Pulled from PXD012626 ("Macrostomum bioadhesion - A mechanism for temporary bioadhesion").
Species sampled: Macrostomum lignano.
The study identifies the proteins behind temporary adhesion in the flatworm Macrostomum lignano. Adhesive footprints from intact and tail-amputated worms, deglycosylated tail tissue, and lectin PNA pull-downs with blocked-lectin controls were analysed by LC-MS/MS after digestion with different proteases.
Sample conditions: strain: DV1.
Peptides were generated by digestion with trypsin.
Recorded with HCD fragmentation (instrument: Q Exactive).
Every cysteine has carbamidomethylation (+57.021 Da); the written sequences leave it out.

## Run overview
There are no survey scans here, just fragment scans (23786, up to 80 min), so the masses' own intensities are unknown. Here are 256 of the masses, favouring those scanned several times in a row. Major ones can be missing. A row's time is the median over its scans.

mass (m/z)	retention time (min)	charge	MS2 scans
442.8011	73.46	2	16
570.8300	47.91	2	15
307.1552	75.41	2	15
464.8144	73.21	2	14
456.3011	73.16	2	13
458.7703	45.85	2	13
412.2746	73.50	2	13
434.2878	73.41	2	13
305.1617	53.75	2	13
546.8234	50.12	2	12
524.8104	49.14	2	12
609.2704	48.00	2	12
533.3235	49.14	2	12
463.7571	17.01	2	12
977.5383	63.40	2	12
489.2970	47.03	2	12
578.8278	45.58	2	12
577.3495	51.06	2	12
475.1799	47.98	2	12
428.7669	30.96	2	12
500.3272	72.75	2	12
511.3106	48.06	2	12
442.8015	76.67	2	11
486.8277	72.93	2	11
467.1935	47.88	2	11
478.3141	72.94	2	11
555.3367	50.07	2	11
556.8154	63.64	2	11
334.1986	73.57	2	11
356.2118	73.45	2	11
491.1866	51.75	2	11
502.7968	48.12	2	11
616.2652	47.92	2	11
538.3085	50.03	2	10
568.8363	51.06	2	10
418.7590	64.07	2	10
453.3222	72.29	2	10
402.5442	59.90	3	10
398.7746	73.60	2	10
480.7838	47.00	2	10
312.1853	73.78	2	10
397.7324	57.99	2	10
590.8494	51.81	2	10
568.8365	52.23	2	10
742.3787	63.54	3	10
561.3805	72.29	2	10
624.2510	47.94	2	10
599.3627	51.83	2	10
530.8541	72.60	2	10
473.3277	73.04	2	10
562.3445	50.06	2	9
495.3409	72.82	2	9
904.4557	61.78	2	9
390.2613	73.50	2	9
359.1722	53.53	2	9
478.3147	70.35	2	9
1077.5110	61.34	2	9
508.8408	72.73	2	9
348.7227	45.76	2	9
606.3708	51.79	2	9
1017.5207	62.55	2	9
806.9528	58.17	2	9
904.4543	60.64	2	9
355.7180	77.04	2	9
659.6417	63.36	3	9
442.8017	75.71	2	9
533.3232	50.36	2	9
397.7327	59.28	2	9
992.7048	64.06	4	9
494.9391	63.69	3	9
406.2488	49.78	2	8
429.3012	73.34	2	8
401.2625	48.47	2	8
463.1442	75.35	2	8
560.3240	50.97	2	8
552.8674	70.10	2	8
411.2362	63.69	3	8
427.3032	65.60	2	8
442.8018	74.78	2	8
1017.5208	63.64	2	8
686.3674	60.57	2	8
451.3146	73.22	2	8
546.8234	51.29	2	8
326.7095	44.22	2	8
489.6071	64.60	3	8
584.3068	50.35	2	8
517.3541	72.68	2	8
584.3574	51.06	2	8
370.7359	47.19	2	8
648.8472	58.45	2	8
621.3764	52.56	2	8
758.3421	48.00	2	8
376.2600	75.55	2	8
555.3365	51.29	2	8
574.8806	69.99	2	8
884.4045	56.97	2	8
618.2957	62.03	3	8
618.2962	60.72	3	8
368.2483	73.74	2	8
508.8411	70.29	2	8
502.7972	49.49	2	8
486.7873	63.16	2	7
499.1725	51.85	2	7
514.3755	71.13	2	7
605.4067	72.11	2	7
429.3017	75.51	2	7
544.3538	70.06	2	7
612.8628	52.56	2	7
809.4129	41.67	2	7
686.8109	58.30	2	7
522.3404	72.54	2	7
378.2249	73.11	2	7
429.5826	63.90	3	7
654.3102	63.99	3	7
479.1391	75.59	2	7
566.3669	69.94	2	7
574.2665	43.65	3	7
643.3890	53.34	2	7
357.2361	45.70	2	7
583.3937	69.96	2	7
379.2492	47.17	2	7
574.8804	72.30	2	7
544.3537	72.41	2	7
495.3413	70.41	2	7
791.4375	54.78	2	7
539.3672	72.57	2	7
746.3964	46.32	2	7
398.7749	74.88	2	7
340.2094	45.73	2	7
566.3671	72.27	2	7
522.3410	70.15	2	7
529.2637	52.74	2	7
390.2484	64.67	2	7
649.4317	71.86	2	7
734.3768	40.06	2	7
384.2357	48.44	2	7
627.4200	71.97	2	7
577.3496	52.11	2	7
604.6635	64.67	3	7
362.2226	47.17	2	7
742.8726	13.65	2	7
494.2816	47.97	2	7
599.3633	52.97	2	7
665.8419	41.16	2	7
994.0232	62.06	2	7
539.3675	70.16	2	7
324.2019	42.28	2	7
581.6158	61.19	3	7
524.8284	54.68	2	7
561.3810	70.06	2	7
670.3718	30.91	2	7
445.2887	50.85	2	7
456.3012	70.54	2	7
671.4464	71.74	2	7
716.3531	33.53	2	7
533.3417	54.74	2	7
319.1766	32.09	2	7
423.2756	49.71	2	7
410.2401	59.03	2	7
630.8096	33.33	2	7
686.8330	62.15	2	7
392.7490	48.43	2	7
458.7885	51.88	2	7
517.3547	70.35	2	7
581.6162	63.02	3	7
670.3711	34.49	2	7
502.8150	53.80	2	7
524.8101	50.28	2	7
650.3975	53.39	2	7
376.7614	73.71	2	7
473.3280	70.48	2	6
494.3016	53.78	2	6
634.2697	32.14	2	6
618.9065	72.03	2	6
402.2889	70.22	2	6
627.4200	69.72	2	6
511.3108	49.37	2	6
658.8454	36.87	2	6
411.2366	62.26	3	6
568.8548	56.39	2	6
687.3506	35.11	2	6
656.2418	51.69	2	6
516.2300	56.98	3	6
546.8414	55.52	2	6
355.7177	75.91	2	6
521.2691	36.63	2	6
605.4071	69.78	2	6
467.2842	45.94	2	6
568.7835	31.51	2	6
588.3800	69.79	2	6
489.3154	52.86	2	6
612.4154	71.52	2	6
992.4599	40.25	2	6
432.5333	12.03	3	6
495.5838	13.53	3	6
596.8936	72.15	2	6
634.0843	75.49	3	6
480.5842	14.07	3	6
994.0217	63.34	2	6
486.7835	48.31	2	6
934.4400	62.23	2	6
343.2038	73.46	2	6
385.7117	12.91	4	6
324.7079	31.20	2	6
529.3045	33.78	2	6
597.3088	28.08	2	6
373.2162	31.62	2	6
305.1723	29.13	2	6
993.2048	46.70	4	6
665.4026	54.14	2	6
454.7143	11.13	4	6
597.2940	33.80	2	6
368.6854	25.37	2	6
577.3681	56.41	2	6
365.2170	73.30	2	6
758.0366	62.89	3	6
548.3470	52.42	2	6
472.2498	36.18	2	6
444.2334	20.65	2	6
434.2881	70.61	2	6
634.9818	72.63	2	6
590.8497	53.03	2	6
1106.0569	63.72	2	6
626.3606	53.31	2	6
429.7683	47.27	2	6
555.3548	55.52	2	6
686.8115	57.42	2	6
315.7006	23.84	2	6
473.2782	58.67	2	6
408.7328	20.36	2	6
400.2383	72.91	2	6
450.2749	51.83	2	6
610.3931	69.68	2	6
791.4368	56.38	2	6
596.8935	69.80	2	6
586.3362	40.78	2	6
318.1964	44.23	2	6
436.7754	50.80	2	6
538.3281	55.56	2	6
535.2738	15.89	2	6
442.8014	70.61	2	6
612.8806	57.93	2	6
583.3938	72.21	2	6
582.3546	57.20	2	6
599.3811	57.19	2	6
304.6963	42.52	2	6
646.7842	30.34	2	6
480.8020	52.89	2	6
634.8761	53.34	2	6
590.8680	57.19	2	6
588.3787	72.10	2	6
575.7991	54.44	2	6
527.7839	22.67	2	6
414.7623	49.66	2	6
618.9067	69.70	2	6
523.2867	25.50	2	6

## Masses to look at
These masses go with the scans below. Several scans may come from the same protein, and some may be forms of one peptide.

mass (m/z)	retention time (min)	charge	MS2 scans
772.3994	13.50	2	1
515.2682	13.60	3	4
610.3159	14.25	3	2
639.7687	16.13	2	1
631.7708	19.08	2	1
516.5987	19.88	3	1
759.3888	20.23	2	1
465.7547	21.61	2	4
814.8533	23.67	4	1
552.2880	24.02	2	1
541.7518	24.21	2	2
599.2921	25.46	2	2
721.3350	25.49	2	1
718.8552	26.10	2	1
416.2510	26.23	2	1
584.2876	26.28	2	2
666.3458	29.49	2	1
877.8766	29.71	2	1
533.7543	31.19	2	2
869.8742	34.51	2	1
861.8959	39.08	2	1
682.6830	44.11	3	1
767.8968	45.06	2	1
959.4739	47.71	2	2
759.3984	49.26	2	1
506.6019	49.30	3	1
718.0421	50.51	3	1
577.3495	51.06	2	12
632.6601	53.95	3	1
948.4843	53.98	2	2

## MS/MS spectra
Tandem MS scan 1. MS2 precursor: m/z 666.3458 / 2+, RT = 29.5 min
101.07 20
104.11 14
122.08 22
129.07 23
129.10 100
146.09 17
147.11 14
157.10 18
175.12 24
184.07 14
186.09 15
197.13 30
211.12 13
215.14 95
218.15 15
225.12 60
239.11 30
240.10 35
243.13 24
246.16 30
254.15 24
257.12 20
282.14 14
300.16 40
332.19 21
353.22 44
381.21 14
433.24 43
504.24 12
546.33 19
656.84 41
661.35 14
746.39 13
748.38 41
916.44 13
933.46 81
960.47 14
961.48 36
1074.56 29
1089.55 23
Identified fragments:
147.11 y1+ +K
218.15 y2+ +A
332.19 y3+ +N
433.24 y4+ +T
546.33 y5+ +I
661.35 y6+ +D
748.38 y7+ +S
933.46 y9+ +GQ
1089.55 y11+ +GV
243.13 b2+ +EL
300.16 b3+ +G
129.10 y1-H2O+
916.44 y9-NH3+
225.12 b2-H2O+
282.14 b3-H2O+
381.21 b4-H2O+
215.14 a2+
157.10 int. GV
186.09 int. GQ
101.07 imm Q
Assignment: ELGVGQSDITNAK (confidence 0.99)
From: ANK_REP_REGION domain-containing protein (BOX15_Mlig001678g5, A0A267H5D2)

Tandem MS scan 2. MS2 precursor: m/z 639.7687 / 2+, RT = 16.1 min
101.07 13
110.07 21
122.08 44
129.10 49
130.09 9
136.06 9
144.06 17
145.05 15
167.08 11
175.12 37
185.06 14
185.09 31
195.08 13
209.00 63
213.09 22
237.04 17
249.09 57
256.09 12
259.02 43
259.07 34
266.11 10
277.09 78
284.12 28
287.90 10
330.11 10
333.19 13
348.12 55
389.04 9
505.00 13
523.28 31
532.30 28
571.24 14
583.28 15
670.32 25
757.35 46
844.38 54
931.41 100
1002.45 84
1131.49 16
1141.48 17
Identified fragments:
175.12 y1+ +R
333.19 y3+ +SA
583.28 y5+ +SY
670.32 y6+ +S
757.35 y7+ +S
844.38 y8+ +S
931.41 y9+ +S
1002.45 y10+ +A
1131.49 y11+ +E
277.09 b2+ +M[Oxidation]E
348.12 b3+ +A
213.09 b2-CH4SO+
259.07 b2-H2O+
284.12 b3-CH4SO+
330.11 b3-H2O+
249.09 a2+
Assignment: M[Oxidation]EASSSSSYSAR (confidence 0.99)
From: Uncharacterized protein (BOX15_Mlig010720g2, A0A267EM05)

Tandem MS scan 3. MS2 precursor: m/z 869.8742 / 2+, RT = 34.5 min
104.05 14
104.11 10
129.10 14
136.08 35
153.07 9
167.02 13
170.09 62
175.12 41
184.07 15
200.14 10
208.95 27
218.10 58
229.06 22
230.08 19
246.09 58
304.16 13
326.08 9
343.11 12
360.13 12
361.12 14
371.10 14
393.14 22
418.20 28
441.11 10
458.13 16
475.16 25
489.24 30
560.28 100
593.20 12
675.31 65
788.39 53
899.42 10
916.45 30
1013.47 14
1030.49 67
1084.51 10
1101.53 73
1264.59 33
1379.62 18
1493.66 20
Identified fragments:
175.12 y1+ +R
304.16 y2+ +E
418.20 y3+ +N
489.24 y4+ +A
560.28 y5+ +A
675.31 y6+ +D
788.39 y7+ +L
916.45 y8+ +Q
1030.49 y9+ +N
1101.53 y10+ +A
1264.59 y11+ +Y
1379.62 y12+ +D
1493.66 y13+ +N
246.09 b2+ +NM
360.13 b3+ +N
475.16 b4+ +D
899.42 y8-NH3+
1013.47 y9-NH3+
1084.51 y10-NH3+
229.06 b2-NH3+
343.11 b3-NH3+
458.13 b4-NH3+
218.10 a2+
230.08 int. ND
361.12 int. MND
393.14 int. NDY
104.05 imm M
136.08 imm Y
Assignment: NMNDYANQLDAANER (confidence 0.99)
From: Uncharacterized protein (BOX15_Mlig010720g2, A0A267EM05)

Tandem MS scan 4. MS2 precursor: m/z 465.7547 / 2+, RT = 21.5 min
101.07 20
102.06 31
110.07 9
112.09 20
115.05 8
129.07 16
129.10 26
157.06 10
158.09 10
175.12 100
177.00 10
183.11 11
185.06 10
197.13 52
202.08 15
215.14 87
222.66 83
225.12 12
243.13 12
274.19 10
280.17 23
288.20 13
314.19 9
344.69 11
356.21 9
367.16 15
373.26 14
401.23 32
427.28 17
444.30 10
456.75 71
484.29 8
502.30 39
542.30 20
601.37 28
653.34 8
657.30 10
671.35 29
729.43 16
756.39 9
Identified fragments:
175.12 y1+ +R
274.19 y2+ +V
373.26 y3+ +V
502.30 y4+ +E
601.37 y5+ +V
729.43 y6+ +Q
202.08 b2+ +SN
756.39 b7+
158.09 y1-NH3+
484.29 y4-H2O+
356.21 y6-H2O++
185.06 b2-NH3+
456.75 prec-H2O++
101.07 imm Q
102.06 imm E
112.09 imm R-NH3
Assignment: SNQVEVVR (confidence 0.99)
From: ANK_REP_REGION domain-containing protein (BOX15_Mlig001678g5, A0A267H5D2)

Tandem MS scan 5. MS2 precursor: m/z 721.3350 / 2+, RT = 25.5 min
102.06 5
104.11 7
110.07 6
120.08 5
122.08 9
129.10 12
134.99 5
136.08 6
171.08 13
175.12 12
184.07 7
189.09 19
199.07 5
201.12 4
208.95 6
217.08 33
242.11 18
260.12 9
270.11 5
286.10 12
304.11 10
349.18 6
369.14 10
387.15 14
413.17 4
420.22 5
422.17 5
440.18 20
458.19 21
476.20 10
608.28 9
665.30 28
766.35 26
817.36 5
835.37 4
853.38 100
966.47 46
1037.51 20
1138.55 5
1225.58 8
Identified fragments:
175.12 y1+ +R
349.18 y3+ +SS
420.22 y4+ +A
608.28 y6+ +GM
665.30 y7+ +G
766.35 y8+ +T
853.38 y9+ +S
966.47 y10+ +I
1037.51 y11+ +A
1138.55 y12+ +T
1225.58 y13+ +S
217.08 b2+ +SE
304.11 b3+ +S
476.20 b5+ +TA
835.37 y9-H2O+
199.07 b2-H2O+
286.10 b3-H2O+
387.15 b4-H2O+
458.19 b5-H2O+
189.09 a2+
201.12 int. IS
242.11 int. STA-H2O
260.12 int. STA
102.06 imm E
Assignment: SESTAISTGGMASSR (confidence 0.99)
From: Uncharacterized protein (BOX15_Mlig010720g2, A0A267EM05)

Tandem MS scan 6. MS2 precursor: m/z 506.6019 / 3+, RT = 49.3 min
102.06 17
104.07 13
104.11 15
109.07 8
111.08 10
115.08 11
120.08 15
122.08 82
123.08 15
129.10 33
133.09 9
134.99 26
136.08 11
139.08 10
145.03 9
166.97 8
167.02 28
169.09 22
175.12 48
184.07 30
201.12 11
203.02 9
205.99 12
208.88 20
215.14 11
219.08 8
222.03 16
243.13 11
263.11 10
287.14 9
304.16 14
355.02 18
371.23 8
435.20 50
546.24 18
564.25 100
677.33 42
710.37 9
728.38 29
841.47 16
Identified fragments:
175.12 y1+ +R
304.16 y2+ +E
435.20 y3+ +M
564.25 y4+ +E
677.33 y5+ +L
371.23 b3+ +IKE
728.38 b6+ +LED
841.47 b7+ +L
287.14 y2-NH3+
546.24 y4-H2O+
710.37 b6-H2O+
215.14 int. EL-CO
243.13 int. EL
102.06 imm E
Assignment: IKELEDLLEMER (confidence 0.98)
From: Uncharacterized protein (BOX15_Mlig010720g2, A0A267EM05)

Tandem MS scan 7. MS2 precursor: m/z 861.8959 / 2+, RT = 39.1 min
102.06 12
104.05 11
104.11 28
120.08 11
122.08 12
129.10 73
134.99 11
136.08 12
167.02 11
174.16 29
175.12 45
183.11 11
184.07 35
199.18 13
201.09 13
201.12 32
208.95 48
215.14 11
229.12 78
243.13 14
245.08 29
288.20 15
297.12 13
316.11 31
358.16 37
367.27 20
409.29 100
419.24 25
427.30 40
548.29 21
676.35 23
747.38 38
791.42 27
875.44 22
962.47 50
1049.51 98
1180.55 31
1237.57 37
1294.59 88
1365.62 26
Identified fragments:
175.12 y1+ +R
288.20 y2+ +L
419.24 y3+ +M
548.29 y4+ +E
676.35 y5+ +Q
747.38 y6+ +A
875.44 y7+ +Q
962.47 y8+ +S
1049.51 y9+ +S
1180.55 y10+ +M
1237.57 y11+ +G
1294.59 y12+ +G
1365.62 y13+ +A
229.12 b2+ +LD
358.16 b3+ +E
201.12 a2+
201.09 int. EA
245.08 int. DE
316.11 int. DEA
102.06 imm E
104.05 imm M
Assignment: LDEAGGMSSQAQEMLR (confidence 0.99)
From: Uncharacterized protein (BOX15_Mlig010720g2, A0A267EM05)

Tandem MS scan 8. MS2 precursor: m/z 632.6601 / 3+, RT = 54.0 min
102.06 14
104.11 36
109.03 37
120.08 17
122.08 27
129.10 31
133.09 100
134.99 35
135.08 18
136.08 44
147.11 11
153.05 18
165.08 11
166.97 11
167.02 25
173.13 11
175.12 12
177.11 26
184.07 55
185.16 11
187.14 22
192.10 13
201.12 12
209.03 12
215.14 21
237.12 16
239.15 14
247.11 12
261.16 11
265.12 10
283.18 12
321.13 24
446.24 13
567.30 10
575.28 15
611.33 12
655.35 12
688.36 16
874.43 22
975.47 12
Identified fragments:
147.11 y1+ +K
261.16 y2+ +N
446.24 y4+ +NA
575.28 y5+ +E
688.36 y6+ +L
874.43 y8+ +GE
975.47 y9+ +T
265.12 b2+ +YT
129.10 y1-H2O+
247.11 b2-H2O+
237.12 a2+
102.06 imm E
136.08 imm Y
Assignment: YTVTITELTGELENANK (confidence 0.99)
From: Uncharacterized protein (BOX15_Mlig010720g2, A0A267EM05)

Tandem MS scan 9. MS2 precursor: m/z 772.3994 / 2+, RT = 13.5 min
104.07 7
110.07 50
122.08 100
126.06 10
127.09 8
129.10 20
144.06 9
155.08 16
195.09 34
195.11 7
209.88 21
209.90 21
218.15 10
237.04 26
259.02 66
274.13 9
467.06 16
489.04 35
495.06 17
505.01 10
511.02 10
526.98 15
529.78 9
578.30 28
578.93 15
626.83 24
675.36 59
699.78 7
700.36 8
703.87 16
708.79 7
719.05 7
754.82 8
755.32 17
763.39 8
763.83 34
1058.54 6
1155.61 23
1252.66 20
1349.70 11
Identified fragments:
218.15 y2+ +AK
1058.54 y10+
529.78 y10++
1155.61 y11+ +P
578.30 y11++
1252.66 y12+ +P
626.83 y12++
1349.70 y13+ +P
675.36 y13++
703.87 y14++ +G
195.09 b2+ +HG
129.10 y1-H2O+
274.13 b3-H2O+
763.39 prec-H2O++
110.07 imm H
Assignment: HGPPPPAKSEAEQAK (confidence 0.90)
From: ANK_REP_REGION domain-containing protein (BOX15_Mlig001678g5, A0A267H5D2)

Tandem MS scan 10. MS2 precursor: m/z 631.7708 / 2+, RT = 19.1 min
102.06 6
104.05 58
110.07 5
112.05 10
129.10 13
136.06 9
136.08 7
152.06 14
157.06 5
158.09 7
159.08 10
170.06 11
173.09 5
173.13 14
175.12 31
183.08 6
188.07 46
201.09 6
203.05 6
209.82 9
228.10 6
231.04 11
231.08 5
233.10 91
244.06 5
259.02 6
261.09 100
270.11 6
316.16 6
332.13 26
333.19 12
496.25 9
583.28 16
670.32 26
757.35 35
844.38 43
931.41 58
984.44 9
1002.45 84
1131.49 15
Compared with scan 2, this peptide measures about 16.00 Da lighter. Recurring here: scan 2's y3+, y5+, y6+, y7+, y8+, y9+, y10+ and y11+. Shifted by that mass: scan 2's b2+ to 261.09, b3+ to 332.13.
Identified fragments:
175.12 y1+ +R
333.19 y3+ +SA
496.25 y4+ +Y
583.28 y5+ +S
670.32 y6+ +S
757.35 y7+ +S
844.38 y8+ +S
931.41 y9+ +S
1002.45 y10+ +A
1131.49 y11+ +E
261.09 b2+ +ME
332.13 b3+ +A
158.09 y1-NH3+
316.16 y3-NH3+
984.44 y10-H2O+
233.10 a2+
159.08 int. AS
173.09 int. EA-CO
183.08 int. EA-H2O
201.09 int. EA
102.06 imm E
104.05 imm M
136.08 imm Y
Assignment: MEASSSSSYSAR (confidence 0.99)
From: Uncharacterized protein (BOX15_Mlig010720g2, A0A267EM05)

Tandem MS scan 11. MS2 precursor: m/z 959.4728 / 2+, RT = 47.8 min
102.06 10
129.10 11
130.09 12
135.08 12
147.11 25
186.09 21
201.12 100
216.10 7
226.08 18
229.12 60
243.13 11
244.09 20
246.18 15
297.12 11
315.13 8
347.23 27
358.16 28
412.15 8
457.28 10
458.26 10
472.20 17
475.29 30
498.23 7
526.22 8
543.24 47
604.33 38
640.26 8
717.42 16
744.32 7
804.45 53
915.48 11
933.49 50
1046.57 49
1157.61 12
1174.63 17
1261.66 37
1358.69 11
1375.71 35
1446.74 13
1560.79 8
Identified fragments:
147.11 y1+ +K
246.18 y2+ +V
347.23 y3+ +T
475.29 y4+ +Q
604.33 y5+ +E
717.42 y6+ +L
804.45 y7+ +S
933.49 y8+ +E
1046.57 y9+ +L
1174.63 y10+ +Q
1261.66 y11+ +S
1375.71 y12+ +N
1446.74 y13+ +A
1560.79 y14+ +N
229.12 b2+ +DL
358.16 b3+ +E
472.20 b4+ +N
543.24 b5+ +A
744.32 b7+ +NS
129.10 y1-H2O+
130.09 y1-NH3+
457.28 y4-H2O+
458.26 y4-NH3+
915.48 y8-H2O+
1157.61 y10-NH3+
1358.69 y12-NH3+
526.22 b5-NH3+
640.26 b6-NH3+
201.12 a2+
186.09 int. NA
216.10 int. SQ
226.08 int. EN-H2O
243.13 int. LE
244.09 int. EN
297.12 int. ENA-H2O
315.13 int. ENA
102.06 imm E
Assignment: DLENANSQLESLEQTVK (confidence 0.99)
From: Uncharacterized protein (BOX15_Mlig010720g2, A0A267EM05)

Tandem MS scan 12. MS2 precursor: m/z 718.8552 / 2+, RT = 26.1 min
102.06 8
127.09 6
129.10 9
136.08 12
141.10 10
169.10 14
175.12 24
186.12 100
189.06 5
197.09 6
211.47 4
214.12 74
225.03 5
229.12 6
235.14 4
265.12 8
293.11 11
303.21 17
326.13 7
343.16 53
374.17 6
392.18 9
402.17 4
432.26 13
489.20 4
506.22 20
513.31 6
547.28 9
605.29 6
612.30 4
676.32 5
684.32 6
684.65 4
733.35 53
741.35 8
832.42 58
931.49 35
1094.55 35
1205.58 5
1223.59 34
Identified fragments:
175.12 y1+ +R
303.21 y2+ +K
432.26 y3+ +E
547.28 y4+ +D
676.32 y5+ +E
733.35 y6+ +G
832.42 y7+ +V
931.49 y8+ +V
1094.55 y9+ +Y
1223.59 y10+ +E
612.30 y10++
214.12 b2+ +NV
343.16 b3+ +E
506.22 b4+ +Y
605.29 b5+ +V
1205.58 y10-H2O+
197.09 b2-NH3+
326.13 b3-NH3+
489.20 b4-NH3+
186.12 a2+
229.12 int. VE
265.12 int. EY-CO
293.11 int. EY
374.17 int. VEY-H2O
392.18 int. VEY
102.06 imm E
136.08 imm Y
Assignment: NVEYVVGEDEKR (confidence 0.99)
From: ANK_REP_REGION domain-containing protein (BOX15_Mlig001678g5, A0A267H5D2)

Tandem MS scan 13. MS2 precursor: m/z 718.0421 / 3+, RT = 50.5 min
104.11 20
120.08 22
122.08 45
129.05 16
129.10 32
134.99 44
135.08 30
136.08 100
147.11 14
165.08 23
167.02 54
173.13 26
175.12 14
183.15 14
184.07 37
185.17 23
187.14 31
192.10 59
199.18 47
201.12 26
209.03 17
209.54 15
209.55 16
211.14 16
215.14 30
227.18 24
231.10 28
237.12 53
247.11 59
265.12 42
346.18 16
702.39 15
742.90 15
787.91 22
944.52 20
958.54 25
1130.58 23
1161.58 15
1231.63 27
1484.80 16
Against scan 8, this peptide measures about 256.15 Da heavier. Recurring here: that scan's b2+ and y1+. Shifted by that mass: scan 8's y4+ to 702.39 (y6+ here), y6+ to 944.52 (y8+ here), y8+ to 1130.58 (y10+ here), y9+ to 1231.63 (y11+ here).
Identified fragments:
147.11 y1+ +K
702.39 y6+
944.52 y8+ +LE
1130.58 y10+ +GE
1231.63 y11+ +T
787.91 y14++ +TEL
265.12 b2+ +YT
129.10 y1-H2O+
247.11 b2-H2O+
346.18 b3-H2O+
237.12 a2+
136.08 imm Y
Assignment: YTVTITELTGELENANKQK (confidence 0.90)
From: Uncharacterized protein (BOX15_Mlig010720g2, A0A267EM05)

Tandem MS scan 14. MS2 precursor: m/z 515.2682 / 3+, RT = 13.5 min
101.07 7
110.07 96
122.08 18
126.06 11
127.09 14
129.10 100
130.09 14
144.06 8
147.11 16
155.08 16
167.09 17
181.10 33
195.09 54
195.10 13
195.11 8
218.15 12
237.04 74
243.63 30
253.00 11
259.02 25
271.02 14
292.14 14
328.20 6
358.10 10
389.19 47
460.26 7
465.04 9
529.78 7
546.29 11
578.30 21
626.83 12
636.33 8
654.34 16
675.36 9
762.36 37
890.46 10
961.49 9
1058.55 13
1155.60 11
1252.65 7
The same neutral mass as scan 9, in a different charge state and at about the same time. The peaks in common include scan 9's y2+, y10+, y10++, y11+, y11++, y12+, y12++ and y13++.
Identified fragments:
147.11 y1+ +K
218.15 y2+ +A
546.29 y5+ +AEQ
762.36 y7+ +SE
890.46 y8+ +K
961.49 y9+ +A
1058.55 y10+ +P
529.78 y10++
1155.60 y11+ +P
578.30 y11++
1252.65 y12+ +P
626.83 y12++
675.36 y13++ +P
195.09 b2+ +HG
292.14 b3+ +P
389.19 b4+ +P
195.10 b4++
243.63 b5++ +P
654.34 b7+ +PA
129.10 y1-H2O+
130.09 y1-NH3+
328.20 y3-H2O+
636.33 b7-H2O+
167.09 a2+
127.09 int. GP-CO
155.08 int. GP
195.11 int. PP
460.26 int. PPPPA
101.07 imm Q
110.07 imm H
Assignment: HGPPPPAKSEAEQAK (confidence 0.99)
From: ANK_REP_REGION domain-containing protein (BOX15_Mlig001678g5, A0A267H5D2)

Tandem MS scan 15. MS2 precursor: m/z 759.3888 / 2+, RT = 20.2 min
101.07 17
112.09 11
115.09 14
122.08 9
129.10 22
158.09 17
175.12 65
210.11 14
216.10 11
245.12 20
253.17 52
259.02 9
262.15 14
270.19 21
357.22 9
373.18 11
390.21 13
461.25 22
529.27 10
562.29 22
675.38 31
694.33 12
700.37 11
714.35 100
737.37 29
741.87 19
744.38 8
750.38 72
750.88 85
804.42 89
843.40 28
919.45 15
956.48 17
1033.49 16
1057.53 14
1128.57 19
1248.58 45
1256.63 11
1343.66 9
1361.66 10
Identified fragments:
175.12 y1+ +R
262.15 y2+ +S
390.21 y3+ +Q
461.25 y4+ +A
562.29 y5+ +T
675.38 y6+ +L
804.42 y7+ +E
919.45 y8+ +D
1033.49 y9+ +N
1248.58 y11+ +SQ
270.19 b2+ +LR
357.22 b3+ +S
714.35 b6+ +QND
843.40 b7+ +E
956.48 b8+ +L
1057.53 b9+ +T
529.27 b9++
1128.57 b10+ +A
1256.63 b11+ +Q
1343.66 b12+ +S
158.09 y1-NH3+
245.12 y2-NH3+
373.18 y3-NH3+
694.33 y12-NH3++
253.17 b2-NH3+
750.38 prec-H2O++
750.88 prec-NH3++
216.10 int. SQ
101.07 imm Q
112.09 imm R-NH3
Assignment: LRSQNDELTAQSR (confidence 0.99)
From: Uncharacterized protein (BOX15_Mlig010720g2, A0A267EM05)

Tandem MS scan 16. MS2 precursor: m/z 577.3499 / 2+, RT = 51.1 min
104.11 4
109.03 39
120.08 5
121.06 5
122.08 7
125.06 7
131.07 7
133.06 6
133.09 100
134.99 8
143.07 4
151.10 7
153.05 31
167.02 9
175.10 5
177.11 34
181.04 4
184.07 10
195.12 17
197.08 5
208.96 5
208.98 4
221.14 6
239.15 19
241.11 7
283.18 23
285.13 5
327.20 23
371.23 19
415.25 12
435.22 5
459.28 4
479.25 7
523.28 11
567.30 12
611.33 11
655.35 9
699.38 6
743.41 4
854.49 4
Identified fragments: none
Assignment: unassigned

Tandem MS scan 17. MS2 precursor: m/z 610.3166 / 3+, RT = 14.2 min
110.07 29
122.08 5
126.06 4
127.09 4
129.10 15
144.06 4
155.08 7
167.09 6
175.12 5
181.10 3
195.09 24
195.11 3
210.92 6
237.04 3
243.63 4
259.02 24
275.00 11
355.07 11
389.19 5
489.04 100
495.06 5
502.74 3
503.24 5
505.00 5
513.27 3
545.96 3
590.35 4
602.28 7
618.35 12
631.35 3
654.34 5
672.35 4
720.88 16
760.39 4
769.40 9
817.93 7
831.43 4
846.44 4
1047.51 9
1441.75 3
Relative to scan 9, this peptide measures about 285.14 Da heavier. Recurring here: that scan's b2+. Moved by the same mass, divided by the ion's charge: that scan's y10++ to 672.35 (y12++ here), y11++ to 720.88 (y13++ here), y12++ to 769.40 (y14++ here), y13++ to 817.93 (y15++ here), y14++ to 846.44 (y16++ here).
Identified fragments:
175.12 y1+ +R
631.35 y5+
760.39 y6+ +E
831.43 y7+ +A
1047.51 y9+ +SE
672.35 y12++ +PAK
720.88 y13++ +P
769.40 y14++ +P
513.27 y14+++
817.93 y15++ +P
846.44 y16++ +G
195.09 b2+ +HG
389.19 b4+ +PP
243.63 b5++ +P
654.34 b7+ +PA
167.09 a2+
110.07 imm H
Assignment: HGPPPPAKSEAEQAKER (confidence 0.99)
From: ANK_REP_REGION domain-containing protein (BOX15_Mlig001678g5, A0A267H5D2)

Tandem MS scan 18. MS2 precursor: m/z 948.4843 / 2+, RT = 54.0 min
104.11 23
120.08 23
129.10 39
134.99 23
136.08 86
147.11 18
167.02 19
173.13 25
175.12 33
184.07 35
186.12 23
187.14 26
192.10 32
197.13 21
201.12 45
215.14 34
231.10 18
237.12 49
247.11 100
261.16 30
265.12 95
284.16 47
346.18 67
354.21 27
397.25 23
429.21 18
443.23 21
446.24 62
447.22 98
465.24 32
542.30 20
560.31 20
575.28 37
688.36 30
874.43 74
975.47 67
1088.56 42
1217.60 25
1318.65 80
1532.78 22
The same neutral mass as scan 8, at another charge and at about the same time. The peaks in common include scan 8's b2+, y1+, y2+, y4+, y5+, y6+, y8+ and y9+.
Identified fragments:
147.11 y1+ +K
261.16 y2+ +N
446.24 y4+ +NA
575.28 y5+ +E
688.36 y6+ +L
874.43 y8+ +GE
975.47 y9+ +T
1088.56 y10+ +L
1217.60 y11+ +E
1318.65 y12+ +T
1532.78 y14+ +TI
265.12 b2+ +YT
465.24 b4+ +VT
129.10 y1-H2O+
429.21 y4-NH3+
247.11 b2-H2O+
346.18 b3-H2O+
447.22 b4-H2O+
560.31 b5-H2O+
237.12 a2+
173.13 int. TV-CO
187.14 int. TI-CO
197.13 int. TI-H2O
201.12 int. TV
215.14 int. TI
231.10 int. TE
136.08 imm Y
Assignment: YTVTITELTGELENANK (confidence 0.99)
From: Uncharacterized protein (BOX15_Mlig010720g2, A0A267EM05)

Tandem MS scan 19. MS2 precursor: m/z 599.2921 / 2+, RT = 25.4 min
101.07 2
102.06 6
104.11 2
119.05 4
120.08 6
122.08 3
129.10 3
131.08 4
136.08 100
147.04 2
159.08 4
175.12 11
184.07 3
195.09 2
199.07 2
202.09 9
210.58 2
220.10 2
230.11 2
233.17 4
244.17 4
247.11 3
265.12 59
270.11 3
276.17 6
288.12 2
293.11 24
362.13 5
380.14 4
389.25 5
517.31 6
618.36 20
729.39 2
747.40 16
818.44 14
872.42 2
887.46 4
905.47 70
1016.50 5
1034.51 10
Identified fragments:
175.12 y1+ +R
276.17 y2+ +T
389.25 y3+ +L
517.31 y4+ +Q
618.36 y5+ +T
747.40 y6+ +E
818.44 y7+ +A
905.47 y8+ +S
1034.51 y9+ +E
293.11 b2+ +YE
380.14 b3+ +S
729.39 y6-H2O+
887.46 y8-H2O+
1016.50 y9-H2O+
362.13 b3-H2O+
265.12 a2+
131.08 int. SA-CO
159.08 int. SA
230.11 int. TQ
270.11 int. ESA-H2O
288.12 int. ESA
101.07 imm Q
102.06 imm E
136.08 imm Y
Assignment: YESAETQLTR (confidence 0.99)
From: Uncharacterized protein (BOX15_Mlig010720g2, A0A267EM05)

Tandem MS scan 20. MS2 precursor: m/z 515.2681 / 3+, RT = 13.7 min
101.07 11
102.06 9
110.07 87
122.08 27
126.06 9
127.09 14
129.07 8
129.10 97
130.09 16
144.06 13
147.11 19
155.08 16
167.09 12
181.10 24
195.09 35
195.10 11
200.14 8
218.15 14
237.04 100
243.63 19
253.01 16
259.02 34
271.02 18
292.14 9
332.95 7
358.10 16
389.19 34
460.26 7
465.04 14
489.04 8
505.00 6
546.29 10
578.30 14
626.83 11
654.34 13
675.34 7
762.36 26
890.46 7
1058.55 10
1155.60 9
Same precursor as scan 14 and at about the same time. The peaks in common include scan 14's y2+, y5+, y7+, y8+, y10+, y11+, y11++ and y12++.
Identified fragments:
147.11 y1+ +K
218.15 y2+ +A
546.29 y5+ +AEQ
762.36 y7+ +SE
890.46 y8+ +K
1058.55 y10+ +PA
1155.60 y11+ +P
578.30 y11++
626.83 y12++ +P
195.09 b2+ +HG
292.14 b3+ +P
389.19 b4+ +P
195.10 b4++
243.63 b5++ +P
654.34 b7+ +PA
129.10 y1-H2O+
130.09 y1-NH3+
200.14 y2-H2O+
167.09 a2+
127.09 int. GP-CO
155.08 int. GP
460.26 int. PPPPA
101.07 imm Q
102.06 imm E
110.07 imm H
Assignment: HGPPPPAKSEAEQAK (confidence 0.99)
From: ANK_REP_REGION domain-containing protein (BOX15_Mlig001678g5, A0A267H5D2)

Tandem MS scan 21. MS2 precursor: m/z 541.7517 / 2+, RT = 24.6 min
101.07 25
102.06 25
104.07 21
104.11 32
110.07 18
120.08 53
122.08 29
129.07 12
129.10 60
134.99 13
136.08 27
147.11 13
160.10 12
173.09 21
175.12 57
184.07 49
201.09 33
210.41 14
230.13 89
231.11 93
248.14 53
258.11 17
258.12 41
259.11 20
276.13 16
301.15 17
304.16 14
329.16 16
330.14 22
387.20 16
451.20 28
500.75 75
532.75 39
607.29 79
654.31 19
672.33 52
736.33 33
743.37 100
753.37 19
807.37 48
Identified fragments:
175.12 y1+ +R
304.16 y2+ +E
451.20 y3+ +M[Oxidation]
607.29 y5+ +GV
736.33 y6+ +E
807.37 y7+ +A
276.13 b2+ +QF
387.20 y3-CH4SO+
672.33 y6-CH4SO+
743.37 y7-CH4SO+
258.12 b2-H2O+
259.11 b2-NH3+
329.16 b3-H2O+
330.14 b3-NH3+
101.07 a1+
248.14 a2+
532.75 prec-H2O++
258.11 int. AEG
102.06 imm E
120.08 imm F
Assignment: QFAEGVM[Oxidation]ER (confidence 0.99)
From: ANK_REP_REGION domain-containing protein (BOX15_Mlig001678g5, A0A267H5D2)

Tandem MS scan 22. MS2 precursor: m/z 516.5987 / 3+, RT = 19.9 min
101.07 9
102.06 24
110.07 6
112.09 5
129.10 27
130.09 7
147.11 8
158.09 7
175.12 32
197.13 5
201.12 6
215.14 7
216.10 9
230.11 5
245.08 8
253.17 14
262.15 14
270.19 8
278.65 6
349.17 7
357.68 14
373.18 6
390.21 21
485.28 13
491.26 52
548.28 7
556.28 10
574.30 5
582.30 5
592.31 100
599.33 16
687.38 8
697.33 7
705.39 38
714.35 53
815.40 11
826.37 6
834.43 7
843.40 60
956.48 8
Identified fragments:
175.12 y1+ +R
262.15 y2+ +S
390.21 y3+ +Q
491.26 y4+ +T
592.31 y5+ +T
705.39 y6+ +L
834.43 y7+ +E
270.19 b2+ +LR
485.28 b4+ +SQ
599.33 b5+ +N
714.35 b6+ +D
357.68 b6++
843.40 b7+ +E
956.48 b8+ +L
158.09 y1-NH3+
373.18 y3-NH3+
574.30 y5-H2O+
687.38 y6-H2O+
253.17 b2-NH3+
582.30 b5-NH3+
697.33 b6-NH3+
349.17 b6-NH3++
826.37 b7-NH3+
815.40 a7+
197.13 int. LT-H2O
215.14 int. LT
216.10 int. SQ
230.11 int. TQ
245.08 int. DE
101.07 imm Q
102.06 imm E
112.09 imm R-NH3
Assignment: LRSQNDELTTQSR (confidence 0.99)
From: a variant or close relative of Uncharacterized protein (BOX15_Mlig010720g2, A0A267EM05)

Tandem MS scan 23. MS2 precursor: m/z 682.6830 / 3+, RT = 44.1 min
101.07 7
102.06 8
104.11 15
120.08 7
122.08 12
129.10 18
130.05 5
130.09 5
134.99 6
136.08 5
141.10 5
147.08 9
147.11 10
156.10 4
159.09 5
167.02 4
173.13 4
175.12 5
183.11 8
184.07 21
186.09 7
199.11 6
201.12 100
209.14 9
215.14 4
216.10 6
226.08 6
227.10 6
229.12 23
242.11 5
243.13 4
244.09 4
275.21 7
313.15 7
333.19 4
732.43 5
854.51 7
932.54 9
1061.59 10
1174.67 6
Relative to scan 11, this peptide measures about 128.10 Da heavier. Shared peaks include scan 11's b2+ and y1+. Moved by the same mass: scan 11's y5+ to 732.43 (y6+ here), y7+ to 932.54 (y8+ here), y8+ to 1061.59 (y9+ here), y9+ to 1174.67 (y10+ here).
Identified fragments:
147.11 y1+ +K
275.21 y2+ +K
732.43 y6+
932.54 y8+ +SL
1061.59 y9+ +E
1174.67 y10+ +L
229.12 b2+ +DL
129.10 y1-H2O+
130.09 y1-NH3+
201.12 a2+
186.09 int. NA
215.14 int. LE-CO
216.10 int. SQ
226.08 int. EN-H2O
243.13 int. LE
244.09 int. EN
101.07 imm Q
102.06 imm E
Assignment: DLENANSQLESLEQTVKK (confidence 0.90)
From: Uncharacterized protein (BOX15_Mlig010720g2, A0A267EM05)

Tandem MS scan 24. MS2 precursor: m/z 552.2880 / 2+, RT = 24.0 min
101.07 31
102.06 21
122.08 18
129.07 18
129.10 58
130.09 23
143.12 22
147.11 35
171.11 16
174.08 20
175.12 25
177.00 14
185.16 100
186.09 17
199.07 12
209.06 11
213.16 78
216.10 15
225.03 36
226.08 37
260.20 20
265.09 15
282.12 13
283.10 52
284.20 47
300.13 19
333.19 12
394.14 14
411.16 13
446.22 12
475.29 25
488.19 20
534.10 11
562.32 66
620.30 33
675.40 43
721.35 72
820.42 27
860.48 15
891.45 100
Identified fragments:
147.11 y1+ +K
260.20 y2+ +L
475.29 y4+ +SQ
562.32 y5+ +S
675.40 y6+ +L
860.48 y8+ +GQ
129.10 y1-H2O+
130.09 y1-NH3+
226.08 b2-H2O+
283.10 b3-H2O+
411.16 b4-H2O+
102.06 a1+
216.10 a2+
300.13 int. NGQ
101.07 imm Q
Assignment: ENGQLSSQLK (confidence 0.99)
From: a variant or close relative of Uncharacterized protein (BOX15_Mlig010720g2, A0A267EM05)

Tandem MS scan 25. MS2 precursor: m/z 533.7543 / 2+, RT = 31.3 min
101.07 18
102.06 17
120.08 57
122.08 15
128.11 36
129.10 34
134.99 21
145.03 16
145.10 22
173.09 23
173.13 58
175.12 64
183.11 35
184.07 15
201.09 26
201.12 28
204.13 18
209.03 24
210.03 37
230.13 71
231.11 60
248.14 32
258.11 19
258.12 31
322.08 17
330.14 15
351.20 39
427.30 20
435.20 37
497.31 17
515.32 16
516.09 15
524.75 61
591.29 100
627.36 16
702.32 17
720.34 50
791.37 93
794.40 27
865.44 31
Compared with scan 21, this peptide measures about 15.99 Da lighter. Recurring here: that scan's y1+. Shifted by that mass: scan 21's y3+ to 435.20, y5+ to 591.29, y6+ to 720.34, y7+ to 791.37.
Identified fragments:
175.12 y1+ +R
435.20 y3+ +ME
591.29 y5+ +GV
720.34 y6+ +E
791.37 y7+ +A
702.32 y6-H2O+
258.12 b2-H2O+
330.14 b3-NH3+
101.07 a1+
248.14 a2+
524.75 prec-H2O++
173.09 int. AE-CO
201.09 int. AE
258.11 int. AEG
102.06 imm E
120.08 imm F
Assignment: QFAEGVMER (confidence 0.99)
From: ANK_REP_REGION domain-containing protein (BOX15_Mlig001678g5, A0A267H5D2)

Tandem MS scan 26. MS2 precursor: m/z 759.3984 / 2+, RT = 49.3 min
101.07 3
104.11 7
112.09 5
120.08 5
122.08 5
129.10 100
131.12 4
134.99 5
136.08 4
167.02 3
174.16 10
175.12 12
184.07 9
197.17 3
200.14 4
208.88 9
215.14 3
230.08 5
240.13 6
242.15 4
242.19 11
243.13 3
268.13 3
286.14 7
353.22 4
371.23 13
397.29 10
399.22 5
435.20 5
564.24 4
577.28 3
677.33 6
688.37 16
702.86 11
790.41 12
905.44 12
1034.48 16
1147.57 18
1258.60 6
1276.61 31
The same neutral mass as scan 6, at another charge and at about the same time. Recurring here: scan 6's b3+, y1+, y3+, y4+ and y5+.
Identified fragments:
175.12 y1+ +R
435.20 y3+ +ME
564.24 y4+ +E
677.33 y5+ +L
790.41 y6+ +L
905.44 y7+ +D
1034.48 y8+ +E
1147.57 y9+ +L
1276.61 y10+ +E
702.86 y11++ +K
242.19 b2+ +IK
371.23 b3+ +E
1258.60 y10-H2O+
353.22 b3-H2O+
112.09 imm R-NH3
Assignment: IKELEDLLEMER (confidence 0.99)
From: Uncharacterized protein (BOX15_Mlig010720g2, A0A267EM05)

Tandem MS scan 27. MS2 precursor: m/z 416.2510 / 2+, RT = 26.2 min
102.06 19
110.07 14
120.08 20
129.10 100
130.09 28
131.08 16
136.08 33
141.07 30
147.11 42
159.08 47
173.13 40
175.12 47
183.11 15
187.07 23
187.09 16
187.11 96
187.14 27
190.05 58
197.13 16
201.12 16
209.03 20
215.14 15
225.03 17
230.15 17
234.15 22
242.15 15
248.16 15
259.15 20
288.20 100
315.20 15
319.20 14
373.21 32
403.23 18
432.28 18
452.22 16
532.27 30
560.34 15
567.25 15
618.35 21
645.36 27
Identified fragments:
147.11 y1+ +K
248.16 y2+ +T
319.20 y3+ +A
432.28 y4+ +L
560.34 y5+ +Q
159.08 b2+ +AS
129.10 y1-H2O+
130.09 y1-NH3+
230.15 y2-H2O+
141.07 b2-H2O+
131.08 a2+
Assignment: ASLQLATK (confidence 0.99)
From: ANK_REP_REGION domain-containing protein (BOX15_Mlig001678g5, A0A267H5D2)

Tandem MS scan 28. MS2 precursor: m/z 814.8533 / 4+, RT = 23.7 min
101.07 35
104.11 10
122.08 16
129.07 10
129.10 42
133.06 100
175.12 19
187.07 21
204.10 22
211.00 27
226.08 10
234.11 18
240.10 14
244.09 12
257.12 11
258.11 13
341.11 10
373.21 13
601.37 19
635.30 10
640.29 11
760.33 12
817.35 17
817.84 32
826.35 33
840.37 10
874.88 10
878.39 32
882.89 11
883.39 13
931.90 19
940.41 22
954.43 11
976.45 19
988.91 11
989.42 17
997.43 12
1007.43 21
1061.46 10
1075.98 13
Identified fragments:
133.06 y1+ +N
204.10 y2+ +A
244.09 b2+ +QD
640.29 b10++
840.37 b13++ +RED
954.43 b15++ +LD
187.07 y2-NH3+
226.08 b2-H2O+
341.11 b3-H2O+
101.07 a1+
240.10 int. EGA-H2O
257.12 int. GAQ
258.11 int. EGA
Assignment: QDDLQRHEQEREDLDNQQEGAQDDGTAN via the M+2 peak (confidence 0.50)
From: a variant or close relative of ANK_REP_REGION domain-containing protein (BOX15_Mlig001678g5, A0A267H5D2), if the peptide is right

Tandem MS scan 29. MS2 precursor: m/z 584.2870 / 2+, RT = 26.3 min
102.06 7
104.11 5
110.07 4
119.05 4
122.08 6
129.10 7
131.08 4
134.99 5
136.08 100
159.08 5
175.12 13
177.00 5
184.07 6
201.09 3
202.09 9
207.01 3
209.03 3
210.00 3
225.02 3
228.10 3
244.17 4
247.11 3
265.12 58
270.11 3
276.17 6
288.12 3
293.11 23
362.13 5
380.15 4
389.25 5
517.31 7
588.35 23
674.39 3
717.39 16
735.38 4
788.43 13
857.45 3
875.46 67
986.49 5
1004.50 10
Identified fragments:
175.12 y1+ +R
276.17 y2+ +T
389.25 y3+ +L
517.31 y4+ +Q
588.35 y5+ +A
717.39 y6+ +E
788.43 y7+ +A
875.46 y8+ +S
1004.50 y9+ +E
293.11 b2+ +YE
380.15 b3+ +S
857.45 y8-H2O+
986.49 y9-H2O+
362.13 b3-H2O+
265.12 a2+
131.08 int. SA-CO
159.08 int. SA
201.09 int. AE
270.11 int. ESA-H2O
288.12 int. ESA
102.06 imm E
136.08 imm Y
Assignment: YESAEAQLTR (confidence 0.99)
From: a variant or close relative of Uncharacterized protein (BOX15_Mlig010720g2, A0A267EM05)

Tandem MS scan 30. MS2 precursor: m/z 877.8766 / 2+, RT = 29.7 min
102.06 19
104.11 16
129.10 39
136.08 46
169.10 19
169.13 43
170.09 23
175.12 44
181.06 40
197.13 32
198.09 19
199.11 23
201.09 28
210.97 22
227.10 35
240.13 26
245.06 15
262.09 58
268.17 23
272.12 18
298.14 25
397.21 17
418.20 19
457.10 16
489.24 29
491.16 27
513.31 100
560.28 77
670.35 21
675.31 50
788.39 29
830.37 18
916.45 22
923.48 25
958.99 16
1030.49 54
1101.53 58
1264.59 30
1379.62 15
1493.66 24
Compared with scan 3, this peptide measures about 16.00 Da heavier. The peaks in common include that scan's y6+, y7+, y8+, y9+, y10+, y11+, y12+ and y13+. Moved by the same mass: scan 3's b4+ to 491.16.
Identified fragments:
175.12 y1+ +R
418.20 y3+ +NE
489.24 y4+ +A
560.28 y5+ +A
675.31 y6+ +D
788.39 y7+ +L
916.45 y8+ +Q
1030.49 y9+ +N
1101.53 y10+ +A
1264.59 y11+ +Y
1379.62 y12+ +D
1493.66 y13+ +N
262.09 b2+ +NM[Oxidation]
491.16 b4+ +ND
198.09 b2-CH4SO+
245.06 b2-NH3+
102.06 imm E
136.08 imm Y
Assignment: NM[Oxidation]NDYANQLDAANER (confidence 0.99)
From: Uncharacterized protein (BOX15_Mlig010720g2, A0A267EM05)

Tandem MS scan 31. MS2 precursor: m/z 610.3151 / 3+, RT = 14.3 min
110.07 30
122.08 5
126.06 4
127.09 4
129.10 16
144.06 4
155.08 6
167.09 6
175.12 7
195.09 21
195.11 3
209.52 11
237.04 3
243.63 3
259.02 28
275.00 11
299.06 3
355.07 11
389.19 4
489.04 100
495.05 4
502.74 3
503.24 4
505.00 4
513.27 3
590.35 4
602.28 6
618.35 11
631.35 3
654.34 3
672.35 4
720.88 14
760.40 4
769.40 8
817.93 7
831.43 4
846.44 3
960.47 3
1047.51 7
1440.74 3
Same precursor as scan 17 and at about the same time. The peaks in common include that scan's y7+, y9+, y12++, y13++, y14++, y14+++, y15++ and y16++.
Identified fragments:
175.12 y1+ +R
631.35 y5+
760.40 y6+ +E
831.43 y7+ +A
960.47 y8+ +E
1047.51 y9+ +S
672.35 y12++ +PAK
1440.74 y13+ +P
720.88 y13++
769.40 y14++ +P
513.27 y14+++
817.93 y15++ +P
846.44 y16++ +G
195.09 b2+ +HG
389.19 b4+ +PP
243.63 b5++ +P
654.34 b7+ +PA
167.09 a2+
110.07 imm H
Assignment: HGPPPPAKSEAEQAKER (confidence 0.99)
From: ANK_REP_REGION domain-containing protein (BOX15_Mlig001678g5, A0A267H5D2)

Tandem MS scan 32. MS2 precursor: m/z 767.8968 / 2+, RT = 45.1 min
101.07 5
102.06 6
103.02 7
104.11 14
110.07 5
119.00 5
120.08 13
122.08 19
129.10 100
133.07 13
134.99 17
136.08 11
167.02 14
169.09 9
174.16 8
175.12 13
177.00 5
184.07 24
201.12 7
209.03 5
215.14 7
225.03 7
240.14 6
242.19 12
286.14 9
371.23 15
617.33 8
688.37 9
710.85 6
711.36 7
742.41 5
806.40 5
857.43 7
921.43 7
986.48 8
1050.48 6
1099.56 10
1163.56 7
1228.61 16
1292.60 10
Identified fragments:
175.12 y1+ +R
806.40 y6+
921.43 y7+ +D
1050.48 y8+ +E
1163.56 y9+ +L
1292.60 y10+ +E
710.85 y11++ +K
242.19 b2+ +IK
371.23 b3+ +E
742.41 y6-CH4SO+
857.43 y7-CH4SO+
986.48 y8-CH4SO+
1099.56 y9-CH4SO+
1228.61 y10-CH4SO+
711.36 b6-NH3+
102.06 imm E
Assignment: IKELEDLLEM[Oxidation]ER via the M+1 peak (confidence 0.99)
From: Uncharacterized protein (BOX15_Mlig010720g2, A0A267EM05)

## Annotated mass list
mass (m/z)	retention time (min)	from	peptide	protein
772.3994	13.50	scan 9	HGPPPPAKSEAEQAK	ANK_REP_REGION domain-containing protein (A0A267H5D2)
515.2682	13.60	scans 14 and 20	HGPPPPAKSEAEQAK	ANK_REP_REGION domain-containing protein (A0A267H5D2)
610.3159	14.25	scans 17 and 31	HGPPPPAKSEAEQAKER	ANK_REP_REGION domain-containing protein (A0A267H5D2)
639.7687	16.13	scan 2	M[Oxidation]EASSSSSYSAR	Uncharacterized protein (A0A267EM05)
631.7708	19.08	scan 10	MEASSSSSYSAR	Uncharacterized protein (A0A267EM05)
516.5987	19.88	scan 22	LRSQNDELTTQSR	a variant or close relative of Uncharacterized protein (A0A267EM05)
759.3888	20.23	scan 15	LRSQNDELTAQSR	Uncharacterized protein (A0A267EM05)
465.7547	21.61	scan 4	SNQVEVVR	ANK_REP_REGION domain-containing protein (A0A267H5D2)
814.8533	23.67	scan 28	QDDLQRHEQEREDLDNQQEGAQDDGTAN via the M+2 peak (uncertain)	a variant or close relative of ANK_REP_REGION domain-containing protein (A0A267H5D2), if the peptide is right
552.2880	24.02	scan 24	ENGQLSSQLK	a variant or close relative of Uncharacterized protein (A0A267EM05)
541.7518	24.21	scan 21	QFAEGVM[Oxidation]ER	ANK_REP_REGION domain-containing protein (A0A267H5D2)
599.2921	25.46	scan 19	YESAETQLTR	Uncharacterized protein (A0A267EM05)
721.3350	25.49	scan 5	SESTAISTGGMASSR	Uncharacterized protein (A0A267EM05)
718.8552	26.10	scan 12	NVEYVVGEDEKR	ANK_REP_REGION domain-containing protein (A0A267H5D2)
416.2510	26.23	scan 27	ASLQLATK	ANK_REP_REGION domain-containing protein (A0A267H5D2)
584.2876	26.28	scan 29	YESAEAQLTR	a variant or close relative of Uncharacterized protein (A0A267EM05)
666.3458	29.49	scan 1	ELGVGQSDITNAK	ANK_REP_REGION domain-containing protein (A0A267H5D2)
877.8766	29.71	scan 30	NM[Oxidation]NDYANQLDAANER	Uncharacterized protein (A0A267EM05)
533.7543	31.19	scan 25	QFAEGVMER	ANK_REP_REGION domain-containing protein (A0A267H5D2)
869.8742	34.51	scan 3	NMNDYANQLDAANER	Uncharacterized protein (A0A267EM05)
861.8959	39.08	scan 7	LDEAGGMSSQAQEMLR	Uncharacterized protein (A0A267EM05)
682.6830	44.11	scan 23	DLENANSQLESLEQTVKK	Uncharacterized protein (A0A267EM05)
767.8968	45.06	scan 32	IKELEDLLEM[Oxidation]ER via the M+1 peak	Uncharacterized protein (A0A267EM05)
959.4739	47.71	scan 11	DLENANSQLESLEQTVK	Uncharacterized protein (A0A267EM05)
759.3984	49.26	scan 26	IKELEDLLEMER	Uncharacterized protein (A0A267EM05)
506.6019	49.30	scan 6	IKELEDLLEMER	Uncharacterized protein (A0A267EM05)
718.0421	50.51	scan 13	YTVTITELTGELENANKQK	Uncharacterized protein (A0A267EM05)
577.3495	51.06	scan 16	probably an ethoxylated polymer, in a series 44.026 Da apart in neutral mass	-
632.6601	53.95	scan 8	YTVTITELTGELENANK	Uncharacterized protein (A0A267EM05)
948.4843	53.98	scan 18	YTVTITELTGELENANK	Uncharacterized protein (A0A267EM05)

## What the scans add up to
- Scans 1, 4, 9, 12, 14, 17, 20, 21, 25, 27 and 31: 7 peptides of ANK_REP_REGION domain-containing protein (BOX15_Mlig001678g5, A0A267H5D2). These scans cover residues 454-461, 534-541, 1596-1608, 1657-1668, 1716-1732 and 1809-1817 of its 1984 residues. Scan 28 may belong here too.
- Scans 2, 3, 5, 6, 7, 8, 10, 11, 13, 15, 18, 19, 22, 23, 24, 26, 29, 30 and 32: 14 peptides of Uncharacterized protein (BOX15_Mlig010720g2, A0A267EM05) or of its close relatives.